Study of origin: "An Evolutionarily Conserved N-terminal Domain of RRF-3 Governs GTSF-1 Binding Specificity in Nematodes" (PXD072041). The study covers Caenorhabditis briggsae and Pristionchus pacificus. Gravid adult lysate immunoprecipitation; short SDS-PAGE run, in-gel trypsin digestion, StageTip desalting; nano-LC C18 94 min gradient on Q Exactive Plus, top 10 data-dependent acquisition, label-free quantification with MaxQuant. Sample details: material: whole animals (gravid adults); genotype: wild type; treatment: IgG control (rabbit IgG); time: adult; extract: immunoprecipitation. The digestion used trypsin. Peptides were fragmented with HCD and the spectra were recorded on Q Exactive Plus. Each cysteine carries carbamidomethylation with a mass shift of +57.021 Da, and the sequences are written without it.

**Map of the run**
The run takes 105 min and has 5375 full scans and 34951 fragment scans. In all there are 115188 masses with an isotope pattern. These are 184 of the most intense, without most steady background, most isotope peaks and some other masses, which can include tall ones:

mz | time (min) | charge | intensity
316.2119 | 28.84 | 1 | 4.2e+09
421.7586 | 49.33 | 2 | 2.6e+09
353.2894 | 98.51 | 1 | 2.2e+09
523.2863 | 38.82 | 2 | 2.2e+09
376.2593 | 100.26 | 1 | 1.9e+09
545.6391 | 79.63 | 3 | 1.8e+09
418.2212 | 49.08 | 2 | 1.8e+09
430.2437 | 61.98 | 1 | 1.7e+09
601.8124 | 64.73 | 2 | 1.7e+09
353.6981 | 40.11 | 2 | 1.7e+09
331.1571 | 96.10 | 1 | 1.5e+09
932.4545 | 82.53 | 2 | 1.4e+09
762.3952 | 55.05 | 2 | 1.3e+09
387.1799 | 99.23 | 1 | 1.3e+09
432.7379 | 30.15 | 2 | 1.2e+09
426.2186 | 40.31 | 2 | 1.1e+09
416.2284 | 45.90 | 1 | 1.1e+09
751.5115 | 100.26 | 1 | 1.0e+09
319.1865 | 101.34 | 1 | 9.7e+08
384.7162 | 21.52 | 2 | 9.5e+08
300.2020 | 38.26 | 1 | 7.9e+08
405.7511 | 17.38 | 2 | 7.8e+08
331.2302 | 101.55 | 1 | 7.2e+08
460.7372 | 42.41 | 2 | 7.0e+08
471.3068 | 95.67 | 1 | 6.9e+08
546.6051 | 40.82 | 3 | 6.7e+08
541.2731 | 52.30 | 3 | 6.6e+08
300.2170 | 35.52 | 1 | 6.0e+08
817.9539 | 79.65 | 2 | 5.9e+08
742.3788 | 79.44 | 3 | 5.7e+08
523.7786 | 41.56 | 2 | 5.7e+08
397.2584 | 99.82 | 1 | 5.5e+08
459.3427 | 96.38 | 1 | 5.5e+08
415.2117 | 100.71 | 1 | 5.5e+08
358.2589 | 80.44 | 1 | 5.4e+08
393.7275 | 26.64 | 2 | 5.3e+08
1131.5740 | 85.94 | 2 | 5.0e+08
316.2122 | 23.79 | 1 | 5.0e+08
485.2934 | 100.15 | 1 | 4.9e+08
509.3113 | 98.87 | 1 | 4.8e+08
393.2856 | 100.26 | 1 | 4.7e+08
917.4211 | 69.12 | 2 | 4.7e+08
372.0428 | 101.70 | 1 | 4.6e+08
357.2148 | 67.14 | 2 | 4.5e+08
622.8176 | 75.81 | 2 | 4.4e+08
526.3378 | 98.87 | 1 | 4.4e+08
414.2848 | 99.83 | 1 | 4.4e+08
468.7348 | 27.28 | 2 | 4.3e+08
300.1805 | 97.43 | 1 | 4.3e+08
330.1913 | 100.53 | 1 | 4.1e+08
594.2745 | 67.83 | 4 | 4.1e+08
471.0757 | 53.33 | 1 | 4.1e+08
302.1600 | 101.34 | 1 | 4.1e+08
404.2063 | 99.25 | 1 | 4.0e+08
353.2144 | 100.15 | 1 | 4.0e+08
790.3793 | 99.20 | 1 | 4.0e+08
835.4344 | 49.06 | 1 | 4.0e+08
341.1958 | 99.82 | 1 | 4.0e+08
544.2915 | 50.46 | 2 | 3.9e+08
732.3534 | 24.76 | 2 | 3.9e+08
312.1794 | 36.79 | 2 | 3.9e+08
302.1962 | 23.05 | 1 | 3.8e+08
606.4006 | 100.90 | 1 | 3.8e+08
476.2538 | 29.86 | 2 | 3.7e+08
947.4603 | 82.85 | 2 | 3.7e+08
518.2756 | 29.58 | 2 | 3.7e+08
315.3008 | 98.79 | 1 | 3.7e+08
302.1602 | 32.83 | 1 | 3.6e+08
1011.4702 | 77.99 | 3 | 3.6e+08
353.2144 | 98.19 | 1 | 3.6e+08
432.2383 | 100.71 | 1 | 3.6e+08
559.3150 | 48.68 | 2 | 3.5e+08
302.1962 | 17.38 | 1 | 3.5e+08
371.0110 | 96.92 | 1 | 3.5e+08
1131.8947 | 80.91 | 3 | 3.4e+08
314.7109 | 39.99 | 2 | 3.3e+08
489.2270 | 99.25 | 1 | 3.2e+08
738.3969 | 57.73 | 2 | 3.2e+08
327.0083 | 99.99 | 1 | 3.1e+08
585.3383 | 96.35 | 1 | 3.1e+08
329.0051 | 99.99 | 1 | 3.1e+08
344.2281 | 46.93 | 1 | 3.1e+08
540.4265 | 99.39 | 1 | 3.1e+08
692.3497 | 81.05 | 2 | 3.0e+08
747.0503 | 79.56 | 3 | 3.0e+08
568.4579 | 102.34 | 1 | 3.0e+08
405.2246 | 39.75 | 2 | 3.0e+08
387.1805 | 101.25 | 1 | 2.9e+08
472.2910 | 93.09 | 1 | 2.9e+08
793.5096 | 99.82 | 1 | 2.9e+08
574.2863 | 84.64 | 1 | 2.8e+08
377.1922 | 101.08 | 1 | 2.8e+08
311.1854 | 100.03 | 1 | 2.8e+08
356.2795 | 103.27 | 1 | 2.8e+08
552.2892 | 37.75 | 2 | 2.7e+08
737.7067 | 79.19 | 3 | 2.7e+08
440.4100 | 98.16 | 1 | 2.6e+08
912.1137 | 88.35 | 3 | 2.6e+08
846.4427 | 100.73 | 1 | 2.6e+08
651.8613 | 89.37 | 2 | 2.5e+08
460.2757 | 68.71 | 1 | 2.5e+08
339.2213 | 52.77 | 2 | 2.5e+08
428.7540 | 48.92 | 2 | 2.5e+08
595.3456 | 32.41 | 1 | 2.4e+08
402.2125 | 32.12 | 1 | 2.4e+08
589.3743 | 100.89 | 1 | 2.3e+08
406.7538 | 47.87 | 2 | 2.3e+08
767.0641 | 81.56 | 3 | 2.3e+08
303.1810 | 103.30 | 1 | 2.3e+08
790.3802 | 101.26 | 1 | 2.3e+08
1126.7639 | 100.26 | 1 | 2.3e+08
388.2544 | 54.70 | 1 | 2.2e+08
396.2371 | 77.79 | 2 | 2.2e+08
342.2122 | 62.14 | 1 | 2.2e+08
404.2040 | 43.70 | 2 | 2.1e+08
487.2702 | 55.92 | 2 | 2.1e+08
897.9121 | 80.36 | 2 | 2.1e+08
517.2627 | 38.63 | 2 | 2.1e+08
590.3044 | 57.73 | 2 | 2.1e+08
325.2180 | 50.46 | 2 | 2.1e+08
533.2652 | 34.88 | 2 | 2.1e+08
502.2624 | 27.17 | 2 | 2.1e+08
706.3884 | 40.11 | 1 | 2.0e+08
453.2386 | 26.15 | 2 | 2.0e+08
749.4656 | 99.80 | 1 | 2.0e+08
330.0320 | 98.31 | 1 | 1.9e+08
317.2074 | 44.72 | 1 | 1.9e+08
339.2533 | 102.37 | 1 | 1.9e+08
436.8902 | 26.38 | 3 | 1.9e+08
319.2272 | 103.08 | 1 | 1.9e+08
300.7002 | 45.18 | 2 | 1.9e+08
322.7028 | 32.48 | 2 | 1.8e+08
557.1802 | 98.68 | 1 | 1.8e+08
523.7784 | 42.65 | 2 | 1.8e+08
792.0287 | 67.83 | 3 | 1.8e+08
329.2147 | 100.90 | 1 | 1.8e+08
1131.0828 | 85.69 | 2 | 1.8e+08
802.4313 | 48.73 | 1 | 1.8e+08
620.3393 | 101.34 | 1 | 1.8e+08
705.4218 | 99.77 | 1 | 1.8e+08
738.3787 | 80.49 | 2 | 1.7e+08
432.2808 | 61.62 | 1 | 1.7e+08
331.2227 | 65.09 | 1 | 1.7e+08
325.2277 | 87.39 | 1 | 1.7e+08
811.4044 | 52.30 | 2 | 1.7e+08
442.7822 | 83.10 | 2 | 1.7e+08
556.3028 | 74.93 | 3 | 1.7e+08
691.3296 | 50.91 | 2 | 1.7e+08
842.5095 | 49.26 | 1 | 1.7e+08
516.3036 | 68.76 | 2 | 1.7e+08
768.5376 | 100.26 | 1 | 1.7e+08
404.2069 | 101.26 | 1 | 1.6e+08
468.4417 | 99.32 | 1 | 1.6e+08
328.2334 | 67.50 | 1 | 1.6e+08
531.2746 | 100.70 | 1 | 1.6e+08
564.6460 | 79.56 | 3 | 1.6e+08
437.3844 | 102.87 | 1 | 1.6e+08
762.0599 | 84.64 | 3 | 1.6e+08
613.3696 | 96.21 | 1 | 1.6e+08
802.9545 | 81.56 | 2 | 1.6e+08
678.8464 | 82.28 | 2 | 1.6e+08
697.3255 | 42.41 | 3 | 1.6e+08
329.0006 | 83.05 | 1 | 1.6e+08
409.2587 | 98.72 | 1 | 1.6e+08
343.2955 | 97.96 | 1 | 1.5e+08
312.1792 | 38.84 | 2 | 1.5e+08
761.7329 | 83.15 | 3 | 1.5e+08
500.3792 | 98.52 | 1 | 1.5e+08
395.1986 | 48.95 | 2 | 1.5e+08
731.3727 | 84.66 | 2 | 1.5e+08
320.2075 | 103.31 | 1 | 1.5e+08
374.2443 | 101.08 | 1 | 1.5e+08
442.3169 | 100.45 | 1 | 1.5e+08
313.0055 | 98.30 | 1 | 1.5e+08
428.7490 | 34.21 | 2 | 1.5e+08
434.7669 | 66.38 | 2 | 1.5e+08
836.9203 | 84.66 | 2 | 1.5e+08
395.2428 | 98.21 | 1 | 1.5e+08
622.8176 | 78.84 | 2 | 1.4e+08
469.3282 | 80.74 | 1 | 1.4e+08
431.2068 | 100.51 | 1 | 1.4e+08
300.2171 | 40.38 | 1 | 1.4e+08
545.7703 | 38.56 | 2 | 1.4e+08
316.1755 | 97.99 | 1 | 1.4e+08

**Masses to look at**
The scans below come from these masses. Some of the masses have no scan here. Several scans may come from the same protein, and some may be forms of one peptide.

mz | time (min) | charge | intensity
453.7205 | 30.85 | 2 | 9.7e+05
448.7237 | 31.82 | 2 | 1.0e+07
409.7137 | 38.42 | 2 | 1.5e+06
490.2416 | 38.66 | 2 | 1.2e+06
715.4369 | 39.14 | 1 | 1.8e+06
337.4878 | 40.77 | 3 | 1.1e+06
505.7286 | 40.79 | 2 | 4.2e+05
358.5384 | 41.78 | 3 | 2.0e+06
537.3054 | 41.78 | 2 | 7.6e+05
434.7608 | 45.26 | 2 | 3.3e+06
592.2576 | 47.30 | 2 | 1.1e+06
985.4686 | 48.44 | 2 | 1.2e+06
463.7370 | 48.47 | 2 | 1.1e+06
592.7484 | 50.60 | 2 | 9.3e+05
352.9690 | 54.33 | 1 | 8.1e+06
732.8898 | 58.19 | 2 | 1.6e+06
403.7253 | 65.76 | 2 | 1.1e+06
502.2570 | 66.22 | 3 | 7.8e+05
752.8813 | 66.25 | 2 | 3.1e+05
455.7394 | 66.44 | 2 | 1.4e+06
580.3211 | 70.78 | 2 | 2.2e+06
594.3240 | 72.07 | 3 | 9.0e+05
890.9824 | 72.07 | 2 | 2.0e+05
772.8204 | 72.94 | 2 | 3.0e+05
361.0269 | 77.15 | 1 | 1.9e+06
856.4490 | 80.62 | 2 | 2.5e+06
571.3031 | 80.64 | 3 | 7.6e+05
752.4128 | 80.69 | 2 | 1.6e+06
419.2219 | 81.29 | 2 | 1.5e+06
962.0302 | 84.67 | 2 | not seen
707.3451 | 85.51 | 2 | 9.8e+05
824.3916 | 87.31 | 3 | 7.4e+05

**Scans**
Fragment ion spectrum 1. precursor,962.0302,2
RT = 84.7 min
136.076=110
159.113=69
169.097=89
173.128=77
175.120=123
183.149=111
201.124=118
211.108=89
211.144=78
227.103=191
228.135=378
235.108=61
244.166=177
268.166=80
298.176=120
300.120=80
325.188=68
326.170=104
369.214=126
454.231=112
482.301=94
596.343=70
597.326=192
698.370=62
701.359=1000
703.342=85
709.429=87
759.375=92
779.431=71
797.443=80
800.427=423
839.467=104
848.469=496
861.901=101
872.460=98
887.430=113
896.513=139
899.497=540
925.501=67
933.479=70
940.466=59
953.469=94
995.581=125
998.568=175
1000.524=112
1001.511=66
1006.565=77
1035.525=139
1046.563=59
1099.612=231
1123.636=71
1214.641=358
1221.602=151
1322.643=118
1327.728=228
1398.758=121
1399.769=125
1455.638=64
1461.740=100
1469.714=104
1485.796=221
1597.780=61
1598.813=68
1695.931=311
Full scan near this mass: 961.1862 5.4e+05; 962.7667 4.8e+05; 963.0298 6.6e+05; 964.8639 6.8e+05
Explained peaks:
mz,ion
175.120,y1
701.359,y6
800.427,y7
899.497,y8
998.568,y9
1099.612,y10
1214.641,y11
1327.728,y12
1398.758,y13
1485.796,y14
1695.931,y16
848.469,y16++
228.135,b2
325.188,b3
596.343,b6
709.429,b7
925.501,b9
1123.636,b11
839.467,y16-H2O++
211.108,b2-NH3
1006.565,b10-H2O
173.128,LS-CO internal
183.149,PL-CO internal
201.124,LS internal
211.144,PL internal
298.176,PLS internal
369.214,PLSA internal
482.301,PLSAL internal
597.326,PLSALD internal
1399.769,y13 isotope
Candidate sequences:
* VQPLSALDTVVVPSNVER (99%)

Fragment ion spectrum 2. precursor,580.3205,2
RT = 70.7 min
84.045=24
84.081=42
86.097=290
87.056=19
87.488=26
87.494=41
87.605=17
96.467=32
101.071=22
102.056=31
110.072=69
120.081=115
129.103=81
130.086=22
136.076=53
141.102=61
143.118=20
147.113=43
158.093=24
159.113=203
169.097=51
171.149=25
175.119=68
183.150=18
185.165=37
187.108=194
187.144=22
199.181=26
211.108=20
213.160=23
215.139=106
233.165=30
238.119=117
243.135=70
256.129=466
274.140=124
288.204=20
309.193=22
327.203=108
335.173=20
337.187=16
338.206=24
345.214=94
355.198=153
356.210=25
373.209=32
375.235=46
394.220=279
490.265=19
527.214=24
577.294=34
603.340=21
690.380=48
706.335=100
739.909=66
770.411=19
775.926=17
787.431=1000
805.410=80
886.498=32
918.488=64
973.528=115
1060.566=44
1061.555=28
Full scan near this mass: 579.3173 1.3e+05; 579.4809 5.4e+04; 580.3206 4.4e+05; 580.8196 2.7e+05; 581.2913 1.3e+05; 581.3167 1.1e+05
Explained peaks:
mz,ion
175.119,y1
288.204,y2
375.235,y3
490.265,y4
690.380,y6
787.431,y7
394.220,y7++
886.498,y8
973.528,y9
1060.566,y10
187.108,b2
274.140,b3
373.209,b4
158.093,y1-NH3
770.411,y7-NH3
169.097,b2-H2O
256.129,b3-H2O
355.198,b4-H2O
159.113,a2
345.214,a4
86.097,imm L/I
Candidate sequences:
* VSSVPSLDSLR (99%)

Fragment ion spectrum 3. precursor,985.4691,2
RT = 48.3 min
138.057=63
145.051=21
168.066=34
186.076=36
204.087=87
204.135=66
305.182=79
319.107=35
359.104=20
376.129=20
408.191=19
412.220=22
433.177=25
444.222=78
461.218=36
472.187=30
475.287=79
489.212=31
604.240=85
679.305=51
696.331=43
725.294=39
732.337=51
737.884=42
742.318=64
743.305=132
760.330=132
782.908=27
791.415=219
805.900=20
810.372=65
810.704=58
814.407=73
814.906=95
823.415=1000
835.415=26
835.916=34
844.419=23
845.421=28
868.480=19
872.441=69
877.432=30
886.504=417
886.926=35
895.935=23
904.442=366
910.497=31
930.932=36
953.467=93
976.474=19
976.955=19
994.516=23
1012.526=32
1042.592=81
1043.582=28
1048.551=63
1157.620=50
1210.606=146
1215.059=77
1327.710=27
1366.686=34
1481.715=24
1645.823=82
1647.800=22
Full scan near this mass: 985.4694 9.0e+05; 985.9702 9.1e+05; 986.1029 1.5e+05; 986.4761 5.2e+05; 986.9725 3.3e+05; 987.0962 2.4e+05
Explained peaks: none
Candidate sequences: unidentified

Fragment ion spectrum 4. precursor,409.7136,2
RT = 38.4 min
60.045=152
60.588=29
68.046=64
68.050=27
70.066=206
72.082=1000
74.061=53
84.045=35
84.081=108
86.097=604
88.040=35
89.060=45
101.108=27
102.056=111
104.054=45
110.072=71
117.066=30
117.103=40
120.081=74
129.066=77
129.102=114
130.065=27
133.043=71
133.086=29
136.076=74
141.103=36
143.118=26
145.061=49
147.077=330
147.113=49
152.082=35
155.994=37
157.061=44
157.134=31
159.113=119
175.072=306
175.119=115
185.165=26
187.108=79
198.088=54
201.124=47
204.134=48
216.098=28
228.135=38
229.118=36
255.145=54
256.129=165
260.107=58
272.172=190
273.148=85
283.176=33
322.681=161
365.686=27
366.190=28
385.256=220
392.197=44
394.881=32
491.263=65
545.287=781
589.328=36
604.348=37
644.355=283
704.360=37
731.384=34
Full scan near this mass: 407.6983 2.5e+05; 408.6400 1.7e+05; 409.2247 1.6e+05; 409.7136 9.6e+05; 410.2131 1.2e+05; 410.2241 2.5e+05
Explained peaks:
mz,ion
175.119,y1
272.172,y2
385.256,y3
545.287,y4
273.148,y4++
644.355,y5
322.681,y5++
731.384,y6
175.072,b2
255.145,y2-NH3
157.061,b2-H2O
256.129,b3-H2O
60.045,a1
147.077,a2
159.113,SV-CO internal
187.108,SV internal
260.107,VC internal
70.066,imm P
72.082,imm V
86.097,imm L/I
133.043,imm C(cam)
Candidate sequences:
* SSVCLPR (99%)

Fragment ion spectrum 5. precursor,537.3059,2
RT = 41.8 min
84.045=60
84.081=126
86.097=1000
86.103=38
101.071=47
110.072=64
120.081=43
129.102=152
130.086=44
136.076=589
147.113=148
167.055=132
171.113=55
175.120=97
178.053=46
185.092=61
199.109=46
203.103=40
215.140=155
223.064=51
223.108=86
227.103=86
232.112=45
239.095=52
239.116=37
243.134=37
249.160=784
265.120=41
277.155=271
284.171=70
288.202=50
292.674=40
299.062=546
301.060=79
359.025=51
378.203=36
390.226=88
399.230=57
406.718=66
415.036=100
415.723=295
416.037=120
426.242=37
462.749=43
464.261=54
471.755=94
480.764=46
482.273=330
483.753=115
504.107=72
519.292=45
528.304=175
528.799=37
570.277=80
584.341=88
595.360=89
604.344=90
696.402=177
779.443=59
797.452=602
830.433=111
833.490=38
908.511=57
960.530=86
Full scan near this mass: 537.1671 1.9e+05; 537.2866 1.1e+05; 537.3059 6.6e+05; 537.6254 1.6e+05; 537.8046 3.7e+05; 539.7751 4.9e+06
Explained peaks:
mz,ion
147.113,y1
284.171,y2
482.273,y4
595.360,y5
696.402,y6
797.452,y7
399.230,y7++
480.764,y8++
277.155,b2
378.203,b3
129.102,y1-H2O
130.086,y1-NH3
464.261,y4-H2O
779.443,y7-H2O
390.226,y7-H2O++
471.755,y8-H2O++
249.160,a2
528.304,prec-H2O++
171.113,PT-CO internal
185.092,TT-H2O internal
199.109,PT internal
203.103,TT internal
215.140,TL internal
239.116,TH internal
265.120,YT internal
84.081,imm K-NH3
86.097,imm L/I
110.072,imm H
136.076,imm Y
Candidate sequences:
* LYTTLPTHK (99%)

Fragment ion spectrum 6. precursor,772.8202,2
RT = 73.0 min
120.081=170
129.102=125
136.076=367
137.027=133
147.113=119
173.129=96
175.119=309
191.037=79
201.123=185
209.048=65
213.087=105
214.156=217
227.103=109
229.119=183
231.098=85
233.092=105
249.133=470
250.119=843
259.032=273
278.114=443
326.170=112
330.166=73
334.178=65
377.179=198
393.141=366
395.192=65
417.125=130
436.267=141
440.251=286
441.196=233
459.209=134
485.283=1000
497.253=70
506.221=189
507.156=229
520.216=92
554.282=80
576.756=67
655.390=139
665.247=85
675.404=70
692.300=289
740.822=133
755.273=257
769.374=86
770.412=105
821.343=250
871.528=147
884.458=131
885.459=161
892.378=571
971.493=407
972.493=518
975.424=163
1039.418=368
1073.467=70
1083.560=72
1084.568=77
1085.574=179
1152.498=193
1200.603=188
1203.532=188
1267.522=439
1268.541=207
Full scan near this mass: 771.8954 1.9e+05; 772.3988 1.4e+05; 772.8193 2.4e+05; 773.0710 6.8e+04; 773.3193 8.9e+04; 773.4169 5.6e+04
Explained peaks:
mz,ion
175.119,y1
377.179,y3
692.300,y5
821.343,y6
892.378,y7
520.216,y8++
1152.498,y9
576.756,y9++
1267.522,y10
278.114,b2
393.141,b3
506.221,b4
1039.418,b8
1203.532,y10-CH4SO
975.424,b8-CH4SO
250.119,a2
740.822,prec-CH4SO++
136.076,imm Y
Candidate sequences:
* NYDLM[+15.9949]AEWESDR (99%)
Likely interfering peptide: ETLDLSNDAVPNVR [z=2] - b2 231.098, b4 459.209, y4 485.283, y6 655.390, y7 770.412, y8 884.458, y9 971.493, y10 1084.568

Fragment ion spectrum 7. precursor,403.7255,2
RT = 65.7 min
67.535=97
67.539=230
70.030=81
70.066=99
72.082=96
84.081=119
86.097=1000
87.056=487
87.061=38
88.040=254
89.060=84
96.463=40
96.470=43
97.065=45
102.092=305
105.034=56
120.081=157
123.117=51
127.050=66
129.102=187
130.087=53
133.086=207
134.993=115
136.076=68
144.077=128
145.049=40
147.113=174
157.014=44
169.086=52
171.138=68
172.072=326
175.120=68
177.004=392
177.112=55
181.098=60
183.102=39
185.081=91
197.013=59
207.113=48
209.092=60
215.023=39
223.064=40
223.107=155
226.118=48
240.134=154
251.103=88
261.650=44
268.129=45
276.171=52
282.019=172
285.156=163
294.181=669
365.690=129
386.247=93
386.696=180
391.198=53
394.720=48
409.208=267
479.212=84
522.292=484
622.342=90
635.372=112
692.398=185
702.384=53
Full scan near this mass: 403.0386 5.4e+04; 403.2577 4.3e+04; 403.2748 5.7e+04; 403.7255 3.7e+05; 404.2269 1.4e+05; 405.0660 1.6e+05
Explained peaks:
mz,ion
147.113,y1
294.181,y2
409.208,y3
522.292,y4
261.650,y4++
635.372,y5
692.398,y6
172.072,b2
285.156,b3
129.102,y1-H2O
130.087,y1-NH3
276.171,y2-H2O
391.198,y3-H2O
268.129,b3-NH3
87.056,a1
144.077,a2
394.720,prec-H2O++
84.081,imm K-NH3
86.097,imm L/I
88.040,imm D
120.081,imm F
Candidate sequences:
* NGLIDFK (99%)

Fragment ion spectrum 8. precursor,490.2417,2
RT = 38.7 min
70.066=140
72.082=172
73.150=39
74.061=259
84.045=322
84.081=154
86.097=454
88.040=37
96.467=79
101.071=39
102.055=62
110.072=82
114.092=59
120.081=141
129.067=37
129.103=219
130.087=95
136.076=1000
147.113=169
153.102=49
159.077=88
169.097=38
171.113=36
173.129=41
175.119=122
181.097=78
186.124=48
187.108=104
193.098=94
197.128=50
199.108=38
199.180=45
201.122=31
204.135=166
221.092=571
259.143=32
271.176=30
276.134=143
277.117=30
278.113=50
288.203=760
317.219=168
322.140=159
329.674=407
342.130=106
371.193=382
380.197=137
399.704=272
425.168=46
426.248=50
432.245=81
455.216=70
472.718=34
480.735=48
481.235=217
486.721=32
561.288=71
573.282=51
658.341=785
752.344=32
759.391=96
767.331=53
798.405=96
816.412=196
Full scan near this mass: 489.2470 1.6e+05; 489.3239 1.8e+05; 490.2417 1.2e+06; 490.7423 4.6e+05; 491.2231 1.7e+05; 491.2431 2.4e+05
Explained peaks:
mz,ion
147.113,y1
204.135,y2
317.219,y3
432.245,y4
561.288,y5
658.341,y6
329.674,y6++
759.391,y7
380.197,y7++
816.412,y8
221.092,b2
322.140,b3
129.103,y1-H2O
130.087,y1-NH3
186.124,y2-H2O
187.108,y2-NH3
371.193,y7-H2O++
798.405,y8-H2O
399.704,y8-H2O++
193.098,a2
481.235,prec-H2O++
159.077,GT internal
171.113,IG internal
181.097,TP-H2O internal
199.108,TP internal
342.130,PED internal
455.216,PEDI internal
70.066,imm P
74.061,imm T
84.045,imm E-H2O
84.081,imm K-NH3
86.097,imm L/I
88.040,imm D
102.055,imm E
136.076,imm Y
Candidate sequences:
* YGTPEDIGK (99%)

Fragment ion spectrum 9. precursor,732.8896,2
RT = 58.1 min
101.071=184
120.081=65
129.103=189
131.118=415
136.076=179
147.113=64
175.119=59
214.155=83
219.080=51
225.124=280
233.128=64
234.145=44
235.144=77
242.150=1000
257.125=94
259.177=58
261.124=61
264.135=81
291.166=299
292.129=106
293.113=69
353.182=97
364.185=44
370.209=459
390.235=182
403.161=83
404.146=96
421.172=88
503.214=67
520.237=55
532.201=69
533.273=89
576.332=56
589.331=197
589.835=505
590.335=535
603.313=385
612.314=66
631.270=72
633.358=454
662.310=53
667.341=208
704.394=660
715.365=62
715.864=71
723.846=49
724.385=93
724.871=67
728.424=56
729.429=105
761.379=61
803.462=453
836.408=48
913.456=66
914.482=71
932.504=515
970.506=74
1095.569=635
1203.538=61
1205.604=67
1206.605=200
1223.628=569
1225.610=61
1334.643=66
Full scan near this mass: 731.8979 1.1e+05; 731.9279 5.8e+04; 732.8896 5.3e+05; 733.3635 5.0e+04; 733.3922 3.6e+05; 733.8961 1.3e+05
Explained peaks:
mz,ion
147.113,y1
234.145,y2
291.166,y3
390.235,y4
576.332,y6
633.358,y7
704.394,y8
803.462,y9
932.504,y10
1095.569,y11
1223.628,y12
612.314,y12++
242.150,b2
370.209,b3
533.273,b4
662.310,b5
761.379,b6
129.103,y1-H2O
1206.605,y12-NH3
603.313,y12-H2O++
667.341,y13-H2O++
225.124,b2-NH3
353.182,b3-NH3
214.155,a2
257.125,QQ internal
264.135,QY-CO internal
292.129,QY internal
293.113,YE internal
403.161,QYE-H2O internal
421.172,QYE internal
520.237,QYEV internal
101.071,imm Q
136.076,imm Y
Candidate sequences:
* LQQYEVAGSVVGSK (99%)

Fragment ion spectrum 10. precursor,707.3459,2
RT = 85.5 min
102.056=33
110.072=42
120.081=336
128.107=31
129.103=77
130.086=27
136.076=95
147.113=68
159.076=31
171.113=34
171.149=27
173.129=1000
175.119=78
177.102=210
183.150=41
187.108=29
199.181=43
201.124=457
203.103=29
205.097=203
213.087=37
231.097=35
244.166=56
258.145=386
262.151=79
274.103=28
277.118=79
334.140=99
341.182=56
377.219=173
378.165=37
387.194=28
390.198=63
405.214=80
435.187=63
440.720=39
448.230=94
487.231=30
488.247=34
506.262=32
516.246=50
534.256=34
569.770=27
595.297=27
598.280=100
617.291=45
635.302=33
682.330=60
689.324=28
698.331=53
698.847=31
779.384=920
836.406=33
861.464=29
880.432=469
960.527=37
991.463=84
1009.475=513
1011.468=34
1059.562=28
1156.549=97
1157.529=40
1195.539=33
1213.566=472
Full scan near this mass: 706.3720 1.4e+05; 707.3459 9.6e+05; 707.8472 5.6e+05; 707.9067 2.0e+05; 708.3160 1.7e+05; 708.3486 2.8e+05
Explained peaks:
mz,ion
175.119,y1
262.151,y2
448.230,y3
595.297,y4
682.330,y5
779.384,y6
390.198,y6++
880.432,y7
440.720,y7++
1009.475,y8
1156.549,y9
1213.566,y10
201.124,b2
258.145,b3
405.214,b4
534.256,b5
635.302,b6
991.463,y8-H2O
569.770,y9-H2O++
598.280,y10-H2O++
516.246,b5-H2O
617.291,b6-H2O
173.129,a2
377.219,a4
506.262,a5
171.113,LG internal
177.102,GF-CO internal
203.103,ET-CO internal
205.097,GF internal
213.087,ET-H2O internal
231.097,ET internal
277.118,FE internal
334.140,GFE internal
378.165,FET internal
435.187,GFET internal
102.056,imm E
120.081,imm F
Candidate sequences:
* SLGFETPSFWSR (99%)

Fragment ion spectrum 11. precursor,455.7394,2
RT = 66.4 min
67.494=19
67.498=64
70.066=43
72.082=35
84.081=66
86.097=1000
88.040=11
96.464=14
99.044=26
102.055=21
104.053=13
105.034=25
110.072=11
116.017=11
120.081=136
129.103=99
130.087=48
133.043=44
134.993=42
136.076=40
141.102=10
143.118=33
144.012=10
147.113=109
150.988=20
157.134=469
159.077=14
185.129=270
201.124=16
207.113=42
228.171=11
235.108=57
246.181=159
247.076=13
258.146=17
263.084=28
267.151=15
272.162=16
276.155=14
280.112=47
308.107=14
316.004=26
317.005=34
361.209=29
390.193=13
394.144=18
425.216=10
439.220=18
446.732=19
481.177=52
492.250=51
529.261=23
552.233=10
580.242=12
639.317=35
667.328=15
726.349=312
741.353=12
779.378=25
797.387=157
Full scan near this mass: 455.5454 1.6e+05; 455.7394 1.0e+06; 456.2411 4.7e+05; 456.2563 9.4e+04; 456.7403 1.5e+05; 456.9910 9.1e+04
Explained peaks:
mz,ion
147.113,y1
246.181,y2
361.209,y3
492.250,y4
639.317,y5
726.349,y6
797.387,y7
185.129,b2
272.162,b3
129.103,y1-H2O
130.087,y1-NH3
228.171,y2-H2O
779.378,y7-H2O
390.193,y7-H2O++
157.134,a2
446.732,prec-H2O++
159.077,AS internal
207.113,SF-CO internal
235.108,SF internal
247.076,MD internal
394.144,FMD internal
481.177,SFMD internal
72.082,imm V
84.081,imm K-NH3
86.097,imm L/I
88.040,imm D
104.053,imm M
120.081,imm F
Candidate sequences:
* LASFMDVK (99%)

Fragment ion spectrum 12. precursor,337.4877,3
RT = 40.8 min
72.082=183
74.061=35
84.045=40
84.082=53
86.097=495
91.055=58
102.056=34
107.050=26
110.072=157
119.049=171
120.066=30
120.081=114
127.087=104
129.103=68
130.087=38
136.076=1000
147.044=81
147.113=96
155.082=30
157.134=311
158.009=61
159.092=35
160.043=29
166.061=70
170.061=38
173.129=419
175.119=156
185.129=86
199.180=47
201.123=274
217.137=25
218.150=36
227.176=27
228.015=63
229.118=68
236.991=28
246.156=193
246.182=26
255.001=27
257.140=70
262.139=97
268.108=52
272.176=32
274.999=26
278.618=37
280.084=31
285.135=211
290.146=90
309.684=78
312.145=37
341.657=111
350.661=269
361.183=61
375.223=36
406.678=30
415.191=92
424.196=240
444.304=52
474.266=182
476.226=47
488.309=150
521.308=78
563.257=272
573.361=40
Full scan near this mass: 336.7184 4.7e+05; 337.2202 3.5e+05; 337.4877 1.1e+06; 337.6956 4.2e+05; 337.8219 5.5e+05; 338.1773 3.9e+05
Explained peaks:
mz,ion
175.119,y1
290.146,y2
476.226,y3
563.257,y4
350.661,y5++
424.196,y6++
341.657,y5-H2O++
415.191,y6-H2O++
110.072,imm H
120.081,imm F
136.076,imm Y
159.092,imm W
Candidate sequences:
* YFHSWDR (99%)

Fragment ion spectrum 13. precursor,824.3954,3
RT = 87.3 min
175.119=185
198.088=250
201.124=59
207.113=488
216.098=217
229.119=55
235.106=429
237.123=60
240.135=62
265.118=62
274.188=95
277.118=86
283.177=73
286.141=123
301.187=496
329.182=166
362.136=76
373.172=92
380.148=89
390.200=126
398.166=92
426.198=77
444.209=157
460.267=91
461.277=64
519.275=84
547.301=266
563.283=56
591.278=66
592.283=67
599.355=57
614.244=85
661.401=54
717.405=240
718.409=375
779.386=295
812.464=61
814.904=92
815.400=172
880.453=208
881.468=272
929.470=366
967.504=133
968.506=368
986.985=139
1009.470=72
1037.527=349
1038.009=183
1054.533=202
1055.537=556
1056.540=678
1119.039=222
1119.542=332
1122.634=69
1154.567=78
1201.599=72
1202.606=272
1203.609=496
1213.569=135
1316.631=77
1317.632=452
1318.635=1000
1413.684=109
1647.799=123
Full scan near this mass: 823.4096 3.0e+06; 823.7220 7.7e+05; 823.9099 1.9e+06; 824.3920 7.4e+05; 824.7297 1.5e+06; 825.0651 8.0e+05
Compared with scan 10, the neutral mass is about 1057.49 Da heavier. Shared peaks include scan 10's y1, y6, y6++, y8 and y10.
Explained peaks:
mz,ion
175.119,y1
779.386,y6
390.200,y6++
1009.470,y8
1213.569,y10
1413.684,y12
1647.799,y14
929.470,y16++
986.985,y17++
1119.039,y19++
1154.567,y20++
235.106,b2
614.244,b5
815.400,y14-H2O++
207.113,a2
286.141,TPS internal
362.136,YTD-H2O internal
380.148,YTD internal
1119.542,y19++ isotope
Candidate sequences:
* YAYTDPIPHSLGFETPSFWSR (99%)

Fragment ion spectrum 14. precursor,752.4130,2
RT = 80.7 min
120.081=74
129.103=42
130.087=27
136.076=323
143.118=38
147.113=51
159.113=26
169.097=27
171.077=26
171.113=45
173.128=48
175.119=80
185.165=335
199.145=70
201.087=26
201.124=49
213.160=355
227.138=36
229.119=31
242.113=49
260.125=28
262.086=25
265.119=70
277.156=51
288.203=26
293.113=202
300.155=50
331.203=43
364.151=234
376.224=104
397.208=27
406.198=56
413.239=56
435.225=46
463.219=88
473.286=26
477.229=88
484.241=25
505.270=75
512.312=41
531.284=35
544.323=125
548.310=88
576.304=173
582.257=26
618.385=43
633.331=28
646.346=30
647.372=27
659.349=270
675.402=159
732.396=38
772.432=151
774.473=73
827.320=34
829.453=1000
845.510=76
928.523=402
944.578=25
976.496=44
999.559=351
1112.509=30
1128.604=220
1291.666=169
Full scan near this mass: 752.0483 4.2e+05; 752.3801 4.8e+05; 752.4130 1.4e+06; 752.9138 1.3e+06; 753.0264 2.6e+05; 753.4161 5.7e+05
Explained peaks:
mz,ion
175.119,y1
288.203,y2
473.286,y4
544.323,y5
659.349,y6
772.432,y7
829.453,y8
928.523,y9
999.559,y10
1128.604,y11
1291.666,y12
213.160,b2
376.224,b3
505.270,b4
576.304,b5
732.396,b7
185.165,a2
548.310,a5
143.118,AV-CO internal
171.113,AV internal
201.087,EA internal
201.124,ID-CO internal
229.119,ID internal
265.119,YE-CO internal
277.156,LY internal
293.113,YE internal
300.155,EAV internal
364.151,YEA internal
406.198,LYE internal
463.219,YEAV internal
136.076,imm Y
Candidate sequences:
* VLYEAVGIDANALR (99%)

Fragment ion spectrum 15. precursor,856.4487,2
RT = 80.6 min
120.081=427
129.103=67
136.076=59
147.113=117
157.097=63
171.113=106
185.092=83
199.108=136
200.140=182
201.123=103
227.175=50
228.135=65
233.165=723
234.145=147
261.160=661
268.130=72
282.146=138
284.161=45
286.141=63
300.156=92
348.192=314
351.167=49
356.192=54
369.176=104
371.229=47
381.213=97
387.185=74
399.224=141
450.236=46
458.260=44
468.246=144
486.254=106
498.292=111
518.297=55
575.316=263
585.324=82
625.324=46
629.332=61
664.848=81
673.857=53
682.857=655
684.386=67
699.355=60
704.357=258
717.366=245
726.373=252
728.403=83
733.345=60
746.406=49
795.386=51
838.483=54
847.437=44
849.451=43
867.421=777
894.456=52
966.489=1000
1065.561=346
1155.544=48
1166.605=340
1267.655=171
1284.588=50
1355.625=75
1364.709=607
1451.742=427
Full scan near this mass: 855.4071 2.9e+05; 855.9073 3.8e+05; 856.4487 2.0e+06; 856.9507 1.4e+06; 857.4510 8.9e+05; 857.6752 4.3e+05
Explained peaks:
mz,ion
147.113,y1
234.145,y2
518.297,y5
575.316,y6
704.357,y7
867.421,y8
966.489,y9
1065.561,y10
1166.605,y11
1267.655,y12
1364.709,y13
682.857,y13++
1451.742,y14
726.373,y14++
261.160,b2
348.192,b3
746.406,b7
129.103,y1-H2O
625.324,y12-H2O++
673.857,y13-H2O++
717.366,y14-H2O++
629.332,b6-H2O
728.403,b7-H2O
233.165,a2
847.437,prec-H2O++
157.097,SP-CO internal
171.113,PT-CO internal
185.092,SP internal
199.108,PT internal
200.140,NL-CO internal
201.123,LS internal
228.135,NL internal
268.130,SPT-H2O internal
282.146,PTT-H2O internal
286.141,SPT internal
300.156,PTT internal
387.185,SPTT internal
399.224,LSPT internal
498.292,PTTVV internal
120.081,imm F
136.076,imm Y
Candidate sequences:
* FLSPTTVVYEGGNLSK (99%)

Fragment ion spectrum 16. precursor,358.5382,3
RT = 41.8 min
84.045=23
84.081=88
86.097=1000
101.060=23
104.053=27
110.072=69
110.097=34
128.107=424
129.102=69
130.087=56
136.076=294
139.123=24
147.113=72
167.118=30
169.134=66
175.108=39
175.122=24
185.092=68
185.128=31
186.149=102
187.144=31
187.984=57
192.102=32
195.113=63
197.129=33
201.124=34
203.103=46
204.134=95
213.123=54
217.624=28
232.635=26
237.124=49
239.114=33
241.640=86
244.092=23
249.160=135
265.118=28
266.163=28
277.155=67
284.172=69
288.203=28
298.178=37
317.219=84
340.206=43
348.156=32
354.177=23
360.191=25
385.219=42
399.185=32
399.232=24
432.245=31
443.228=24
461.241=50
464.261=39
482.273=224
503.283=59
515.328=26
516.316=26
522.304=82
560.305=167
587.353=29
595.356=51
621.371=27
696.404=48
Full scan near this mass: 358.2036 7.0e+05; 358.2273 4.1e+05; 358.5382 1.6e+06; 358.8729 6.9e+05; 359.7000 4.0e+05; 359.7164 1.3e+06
Same neutral mass as scan 5, in a different charge state and at about the same time. Shared peaks include scan 5's b2, y1, y2, y4, y5, y6 and y7++.
Explained peaks:
mz,ion
147.113,y1
284.172,y2
385.219,y3
482.273,y4
241.640,y4++
595.356,y5
696.404,y6
399.232,y7++
277.155,b2
129.102,y1-H2O
130.087,y1-NH3
266.163,y2-H2O
464.261,y4-H2O
232.635,y4-H2O++
360.191,b3-H2O
461.241,b4-H2O
249.160,a2
175.108,TT-CO internal
185.092,TT-H2O internal
203.103,TT internal
237.124,YT-CO internal
239.114,TH internal
265.118,YT internal
84.081,imm K-NH3
86.097,imm L/I
110.072,imm H
136.076,imm Y
Candidate sequences:
* LYTTLPTHK (99%)

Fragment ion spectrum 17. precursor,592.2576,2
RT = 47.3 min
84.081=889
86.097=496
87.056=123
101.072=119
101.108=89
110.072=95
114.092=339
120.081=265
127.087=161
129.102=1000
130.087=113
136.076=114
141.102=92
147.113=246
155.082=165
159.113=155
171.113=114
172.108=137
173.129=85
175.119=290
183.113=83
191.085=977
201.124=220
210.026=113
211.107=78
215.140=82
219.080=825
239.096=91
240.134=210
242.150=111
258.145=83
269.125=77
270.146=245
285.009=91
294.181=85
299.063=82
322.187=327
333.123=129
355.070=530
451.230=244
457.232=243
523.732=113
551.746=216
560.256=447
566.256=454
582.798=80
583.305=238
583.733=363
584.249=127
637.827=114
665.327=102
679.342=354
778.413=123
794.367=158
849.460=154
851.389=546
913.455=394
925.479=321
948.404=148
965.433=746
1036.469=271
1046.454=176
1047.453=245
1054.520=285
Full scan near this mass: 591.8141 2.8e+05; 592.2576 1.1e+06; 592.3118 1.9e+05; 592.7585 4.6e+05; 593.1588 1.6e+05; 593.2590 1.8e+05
Explained peaks:
mz,ion
175.119,y1
322.187,y2
451.230,y3
566.256,y4
679.342,y5
794.367,y6
851.389,y7
965.433,y8
1036.469,y9
219.080,b2
333.123,b3
948.404,y8-NH3
155.082,b2-CH4SO
269.125,b3-CH4SO
191.085,a2
560.256,prec-CH4SO++
86.097,imm L/I
87.056,imm N
120.081,imm F
Candidate sequences:
* M[+15.9949]ANGDIDEFR (99%)

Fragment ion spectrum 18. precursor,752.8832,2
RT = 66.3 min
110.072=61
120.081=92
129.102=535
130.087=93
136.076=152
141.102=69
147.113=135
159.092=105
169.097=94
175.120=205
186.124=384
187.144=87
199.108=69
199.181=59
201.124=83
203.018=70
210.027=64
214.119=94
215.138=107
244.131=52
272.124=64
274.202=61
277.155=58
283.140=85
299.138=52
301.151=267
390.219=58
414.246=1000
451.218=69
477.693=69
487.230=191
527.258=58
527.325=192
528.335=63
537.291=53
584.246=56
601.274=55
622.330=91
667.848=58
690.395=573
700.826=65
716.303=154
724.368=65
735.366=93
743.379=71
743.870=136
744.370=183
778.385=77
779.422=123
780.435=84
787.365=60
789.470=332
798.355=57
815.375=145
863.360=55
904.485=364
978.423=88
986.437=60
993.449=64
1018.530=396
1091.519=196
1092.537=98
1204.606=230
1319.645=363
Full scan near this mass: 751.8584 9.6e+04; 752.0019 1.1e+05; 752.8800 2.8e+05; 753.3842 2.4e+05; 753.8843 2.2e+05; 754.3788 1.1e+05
Explained peaks:
mz,ion
175.120,y1
414.246,y4
527.325,y5
690.395,y6
789.470,y7
904.485,y8
1018.530,y9
1204.606,y10
1319.645,y11
724.368,y12++
186.124,b2
301.151,b3
487.230,b4
601.274,b5
716.303,b6
815.375,b7
978.423,b8
1091.519,b9
169.097,b2-NH3
283.140,b3-H2O
584.246,b5-NH3
798.355,b7-NH3
743.870,prec-H2O++
744.370,prec-NH3++
244.131,KD internal
277.155,YI internal
136.076,imm Y
159.092,imm W
Candidate sequences:
* GKDWNDVYIPAAR (99%)

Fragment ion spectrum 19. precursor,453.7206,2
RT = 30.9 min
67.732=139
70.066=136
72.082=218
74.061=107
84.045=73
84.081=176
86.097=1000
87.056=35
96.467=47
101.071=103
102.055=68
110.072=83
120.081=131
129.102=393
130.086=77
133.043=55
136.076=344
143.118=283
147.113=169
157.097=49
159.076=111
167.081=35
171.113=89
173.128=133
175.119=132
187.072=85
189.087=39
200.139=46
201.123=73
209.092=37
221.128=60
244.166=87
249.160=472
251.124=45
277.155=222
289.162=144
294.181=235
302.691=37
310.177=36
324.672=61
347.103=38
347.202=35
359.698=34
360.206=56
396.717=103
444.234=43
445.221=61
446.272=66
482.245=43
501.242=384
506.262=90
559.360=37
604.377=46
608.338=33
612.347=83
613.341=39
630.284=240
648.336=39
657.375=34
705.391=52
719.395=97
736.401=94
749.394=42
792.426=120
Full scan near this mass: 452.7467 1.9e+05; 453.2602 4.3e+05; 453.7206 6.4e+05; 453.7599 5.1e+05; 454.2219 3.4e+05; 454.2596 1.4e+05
Explained peaks:
mz,ion
175.119,y1
289.162,y3
501.242,y5
251.124,y5++
630.284,y6
277.155,b2
249.160,a2
70.066,imm P
84.045,imm E-H2O
86.097,imm L/I
102.055,imm E
136.076,imm Y
Candidate sequences:
* LYEPDGGR (90%)

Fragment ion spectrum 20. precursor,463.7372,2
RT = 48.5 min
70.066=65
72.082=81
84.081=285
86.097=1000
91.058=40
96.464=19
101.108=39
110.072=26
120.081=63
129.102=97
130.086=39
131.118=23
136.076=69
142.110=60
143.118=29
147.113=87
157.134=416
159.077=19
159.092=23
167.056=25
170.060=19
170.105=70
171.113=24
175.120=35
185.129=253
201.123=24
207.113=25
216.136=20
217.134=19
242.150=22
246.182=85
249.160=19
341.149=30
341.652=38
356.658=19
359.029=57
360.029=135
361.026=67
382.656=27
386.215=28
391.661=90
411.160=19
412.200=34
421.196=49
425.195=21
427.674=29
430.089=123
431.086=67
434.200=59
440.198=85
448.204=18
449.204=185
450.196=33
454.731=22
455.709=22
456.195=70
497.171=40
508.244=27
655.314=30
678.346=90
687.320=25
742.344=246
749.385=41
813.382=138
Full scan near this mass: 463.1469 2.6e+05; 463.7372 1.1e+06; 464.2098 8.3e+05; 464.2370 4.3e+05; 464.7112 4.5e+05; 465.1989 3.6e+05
Compared with scan 11, the neutral mass is about 16.00 Da heavier. Recurring here: scan 11's b2, y1 and y2. Shifted by that mass: that scan's y4 to 508.244, y5 to 655.314, y6 to 742.344, y7 to 813.382.
Explained peaks:
mz,ion
147.113,y1
246.182,y2
508.244,y4
655.314,y5
742.344,y6
813.382,y7
185.129,b2
129.102,y1-H2O
130.086,y1-NH3
678.346,y6-CH4SO
749.385,y7-CH4SO
157.134,a2
454.731,prec-H2O++
159.077,AS internal
497.171,SFM[+15.9949]D internal
72.082,imm V
84.081,imm K-NH3
86.097,imm L/I
101.108,imm K
120.081,imm F
Candidate sequences:
* LASFM[+15.9949]DVK (99%)

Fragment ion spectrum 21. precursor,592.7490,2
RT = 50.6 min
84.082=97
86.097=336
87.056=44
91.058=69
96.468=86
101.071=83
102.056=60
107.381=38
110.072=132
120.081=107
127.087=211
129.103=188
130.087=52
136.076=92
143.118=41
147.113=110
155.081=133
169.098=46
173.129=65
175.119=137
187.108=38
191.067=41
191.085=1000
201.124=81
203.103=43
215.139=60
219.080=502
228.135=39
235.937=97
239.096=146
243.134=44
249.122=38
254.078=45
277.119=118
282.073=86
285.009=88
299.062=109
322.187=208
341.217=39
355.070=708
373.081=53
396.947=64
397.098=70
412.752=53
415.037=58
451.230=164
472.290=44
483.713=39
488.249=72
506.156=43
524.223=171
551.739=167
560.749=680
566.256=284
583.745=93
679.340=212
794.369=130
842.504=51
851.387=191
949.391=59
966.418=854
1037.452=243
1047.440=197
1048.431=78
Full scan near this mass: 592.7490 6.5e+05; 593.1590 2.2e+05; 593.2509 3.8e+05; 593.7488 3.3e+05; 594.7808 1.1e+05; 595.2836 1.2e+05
Compared with scan 17, the neutral mass is about 0.98 Da heavier. The peaks in common include scan 17's b2, y1, y2, y3, y4, y5, y6 and y7. Moved by the same mass: scan 17's y8 to 966.418, y9 to 1037.452.
Explained peaks:
mz,ion
175.119,y1
322.187,y2
451.230,y3
566.256,y4
679.340,y5
794.369,y6
851.387,y7
966.418,y8
483.713,y8++
1037.452,y9
219.080,b2
506.156,b5
949.391,y8-NH3
155.081,b2-CH4SO
191.085,a2
560.749,prec-CH4SO++
583.745,prec-H2O++
249.122,EF-CO internal
277.119,EF internal
86.097,imm L/I
102.056,imm E
120.081,imm F
Candidate sequences:
* M[+15.9949]AN[+0.9840]GDIDEFR (99%)

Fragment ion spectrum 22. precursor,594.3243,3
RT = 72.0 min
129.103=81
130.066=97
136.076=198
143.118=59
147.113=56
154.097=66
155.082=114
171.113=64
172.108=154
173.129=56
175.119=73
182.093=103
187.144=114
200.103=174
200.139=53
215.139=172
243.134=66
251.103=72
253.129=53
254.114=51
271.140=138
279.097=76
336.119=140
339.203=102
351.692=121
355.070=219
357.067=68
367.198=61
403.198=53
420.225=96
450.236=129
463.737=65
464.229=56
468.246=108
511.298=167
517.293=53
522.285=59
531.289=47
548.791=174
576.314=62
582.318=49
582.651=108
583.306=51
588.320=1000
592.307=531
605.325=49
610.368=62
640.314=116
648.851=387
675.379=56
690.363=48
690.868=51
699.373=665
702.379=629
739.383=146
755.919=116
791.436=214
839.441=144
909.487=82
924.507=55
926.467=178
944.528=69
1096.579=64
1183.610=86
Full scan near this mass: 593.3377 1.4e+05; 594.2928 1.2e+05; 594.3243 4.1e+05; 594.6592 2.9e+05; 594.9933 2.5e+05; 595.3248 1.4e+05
Explained peaks:
mz,ion
175.119,y1
605.325,y5
702.379,y6
351.692,y6++
839.441,y7
420.225,y7++
926.467,y8
463.737,y8++
1096.579,y10
548.791,y10++
1183.610,y11
592.307,y11++
648.851,y12++
699.373,y13++
755.919,y14++
791.436,y15++
200.103,b2
271.140,b3
583.306,y11-H2O++
690.363,y13-H2O++
690.868,y13-NH3++
182.093,b2-H2O
253.129,b3-H2O
254.114,b3-NH3
367.198,b4-NH3
468.246,b5-NH3
924.507,b10-H2O
531.289,b11-H2O++
172.108,a2
588.320,prec-H2O+++
143.118,GL-CO internal
171.113,GL internal
187.144,LT-CO internal
215.139,LT internal
243.134,EI internal
Candidate sequences:
* QAALTLSGLSHPSEITR (99%)

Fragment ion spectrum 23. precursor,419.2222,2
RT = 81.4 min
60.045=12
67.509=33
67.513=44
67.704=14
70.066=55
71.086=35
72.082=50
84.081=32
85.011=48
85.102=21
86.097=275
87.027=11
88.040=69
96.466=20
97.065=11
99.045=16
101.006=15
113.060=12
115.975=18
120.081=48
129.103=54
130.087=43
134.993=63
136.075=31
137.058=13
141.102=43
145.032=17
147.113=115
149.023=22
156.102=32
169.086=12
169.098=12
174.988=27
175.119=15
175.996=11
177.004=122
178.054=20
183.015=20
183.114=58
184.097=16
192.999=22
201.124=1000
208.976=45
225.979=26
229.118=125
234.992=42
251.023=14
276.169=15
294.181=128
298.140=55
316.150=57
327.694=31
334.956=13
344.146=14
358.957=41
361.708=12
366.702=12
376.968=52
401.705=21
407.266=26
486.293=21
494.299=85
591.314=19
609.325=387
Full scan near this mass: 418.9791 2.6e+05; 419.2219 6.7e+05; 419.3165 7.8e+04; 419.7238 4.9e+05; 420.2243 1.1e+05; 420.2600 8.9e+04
Explained peaks:
mz,ion
147.113,y1
294.181,y2
407.266,y3
494.299,y4
609.325,y5
361.708,y6++
229.118,b2
344.146,b3
129.103,y1-H2O
130.087,y1-NH3
276.169,y2-H2O
591.314,y5-H2O
88.040,a1
201.124,a2
316.150,a3
60.045,imm S
84.081,imm K-NH3
86.097,imm L/I
120.081,imm F
Candidate sequences:
* DLDSLFK (99%)

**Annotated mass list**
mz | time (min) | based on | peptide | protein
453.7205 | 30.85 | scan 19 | LYEPDGGR | ABC transporter ATP-binding protein (A0A8R1Z466)
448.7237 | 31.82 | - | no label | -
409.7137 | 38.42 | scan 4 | SSVCLPR | Tag-18 (A0A2A6BDI6)
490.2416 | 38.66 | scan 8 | YGTPEDIGK | Dehydrogenase (A0A2A6D027)
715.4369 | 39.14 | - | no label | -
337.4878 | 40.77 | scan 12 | YFHSWDR | Tag-18 (A0A2A6BDI6)
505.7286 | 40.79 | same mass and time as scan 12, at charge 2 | YFHSWDR | Tag-18 (A0A2A6BDI6)
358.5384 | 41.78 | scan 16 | LYTTLPTHK | Eukaryotic translation initiation factor 3 subunit L (A0A2A6B7F0)
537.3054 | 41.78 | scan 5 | LYTTLPTHK | Eukaryotic translation initiation factor 3 subunit L (A0A2A6B7F0)
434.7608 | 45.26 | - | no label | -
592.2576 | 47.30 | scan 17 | M[+15.9949]ANGDIDEFR | Eukaryotic translation initiation factor 3 subunit L (A0A2A6B7F0)
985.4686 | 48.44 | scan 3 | no label | -
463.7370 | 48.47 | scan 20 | LASFM[+15.9949]DVK | Eukaryotic translation initiation factor 3 subunit L (A0A2A6B7F0)
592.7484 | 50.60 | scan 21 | M[+15.9949]AN[+0.9840]GDIDEFR | Eukaryotic translation initiation factor 3 subunit L (A0A2A6B7F0)
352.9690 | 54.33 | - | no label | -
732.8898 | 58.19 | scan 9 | LQQYEVAGSVVGSK | BOS complex subunit NCLN (A0A2A6C4P3)
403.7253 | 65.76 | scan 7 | NGLIDFK | Tag-18 (A0A2A6BDI6)
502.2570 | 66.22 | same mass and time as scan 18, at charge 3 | GKDWNDVYIPAAR | Tag-18 (A0A2A6BDI6)
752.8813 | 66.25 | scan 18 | GKDWNDVYIPAAR | Tag-18 (A0A2A6BDI6)
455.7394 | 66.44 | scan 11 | LASFMDVK | Eukaryotic translation initiation factor 3 subunit L (A0A2A6B7F0)
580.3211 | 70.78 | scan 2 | VSSVPSLDSLR | Tag-18 (A0A2A6BDI6)
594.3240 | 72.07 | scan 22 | QAALTLSGLSHPSEITR | BOS complex subunit NCLN (A0A2A6C4P3)
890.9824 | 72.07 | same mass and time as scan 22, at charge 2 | QAALTLSGLSHPSEITR | BOS complex subunit NCLN (A0A2A6C4P3)
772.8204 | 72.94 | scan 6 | NYDLM[+15.9949]AEWESDR | Tag-18 (A0A2A6BDI6)
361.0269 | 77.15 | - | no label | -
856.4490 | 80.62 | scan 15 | FLSPTTVVYEGGNLSK | Eukaryotic translation initiation factor 3 subunit L (A0A2A6B7F0)
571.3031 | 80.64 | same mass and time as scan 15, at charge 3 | FLSPTTVVYEGGNLSK | Eukaryotic translation initiation factor 3 subunit L (A0A2A6B7F0)
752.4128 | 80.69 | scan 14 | VLYEAVGIDANALR | BOS complex subunit NCLN (A0A2A6C4P3)
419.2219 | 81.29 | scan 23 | DLDSLFK | BOS complex subunit NCLN (A0A2A6C4P3)
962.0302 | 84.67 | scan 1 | VQPLSALDTVVVPSNVER | BOS complex subunit NCLN (A0A2A6C4P3)
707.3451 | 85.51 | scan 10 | SLGFETPSFWSR | Tag-18 (A0A2A6BDI6)
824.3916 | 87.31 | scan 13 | YAYTDPIPHSLGFETPSFWSR | Tag-18 (A0A2A6BDI6)

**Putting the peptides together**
- Scans 1, 9, 14, 22 and 23: 5 peptides of BOS complex subunit NCLN (WBGene00278535, A0A2A6C4P3, Pristionchus pacificus). These scans cover residues 45-58, 62-75, 89-95, 317-333 and 666-683 of its 731 residues.
- Scans 2, 4, 6, 7, 10, 12, 13 and 18: 8 peptides of Tag-18 (WBGene00097050, A0A2A6BDI6, Pristionchus pacificus). These scans cover residues 12-18, 34-44, 61-72, 91-111, 159-165, 181-193 and 199-205 of its 205 residues.
- Scans 5, 11, 15, 16, 17, 20 and 21: 4 peptides of Eukaryotic translation initiation factor 3 subunit L (WBGene00110868, A0A2A6B7F0, Pristionchus pacificus). These scans cover residues 381-390, 400-415 and 444-460 of its 553 residues.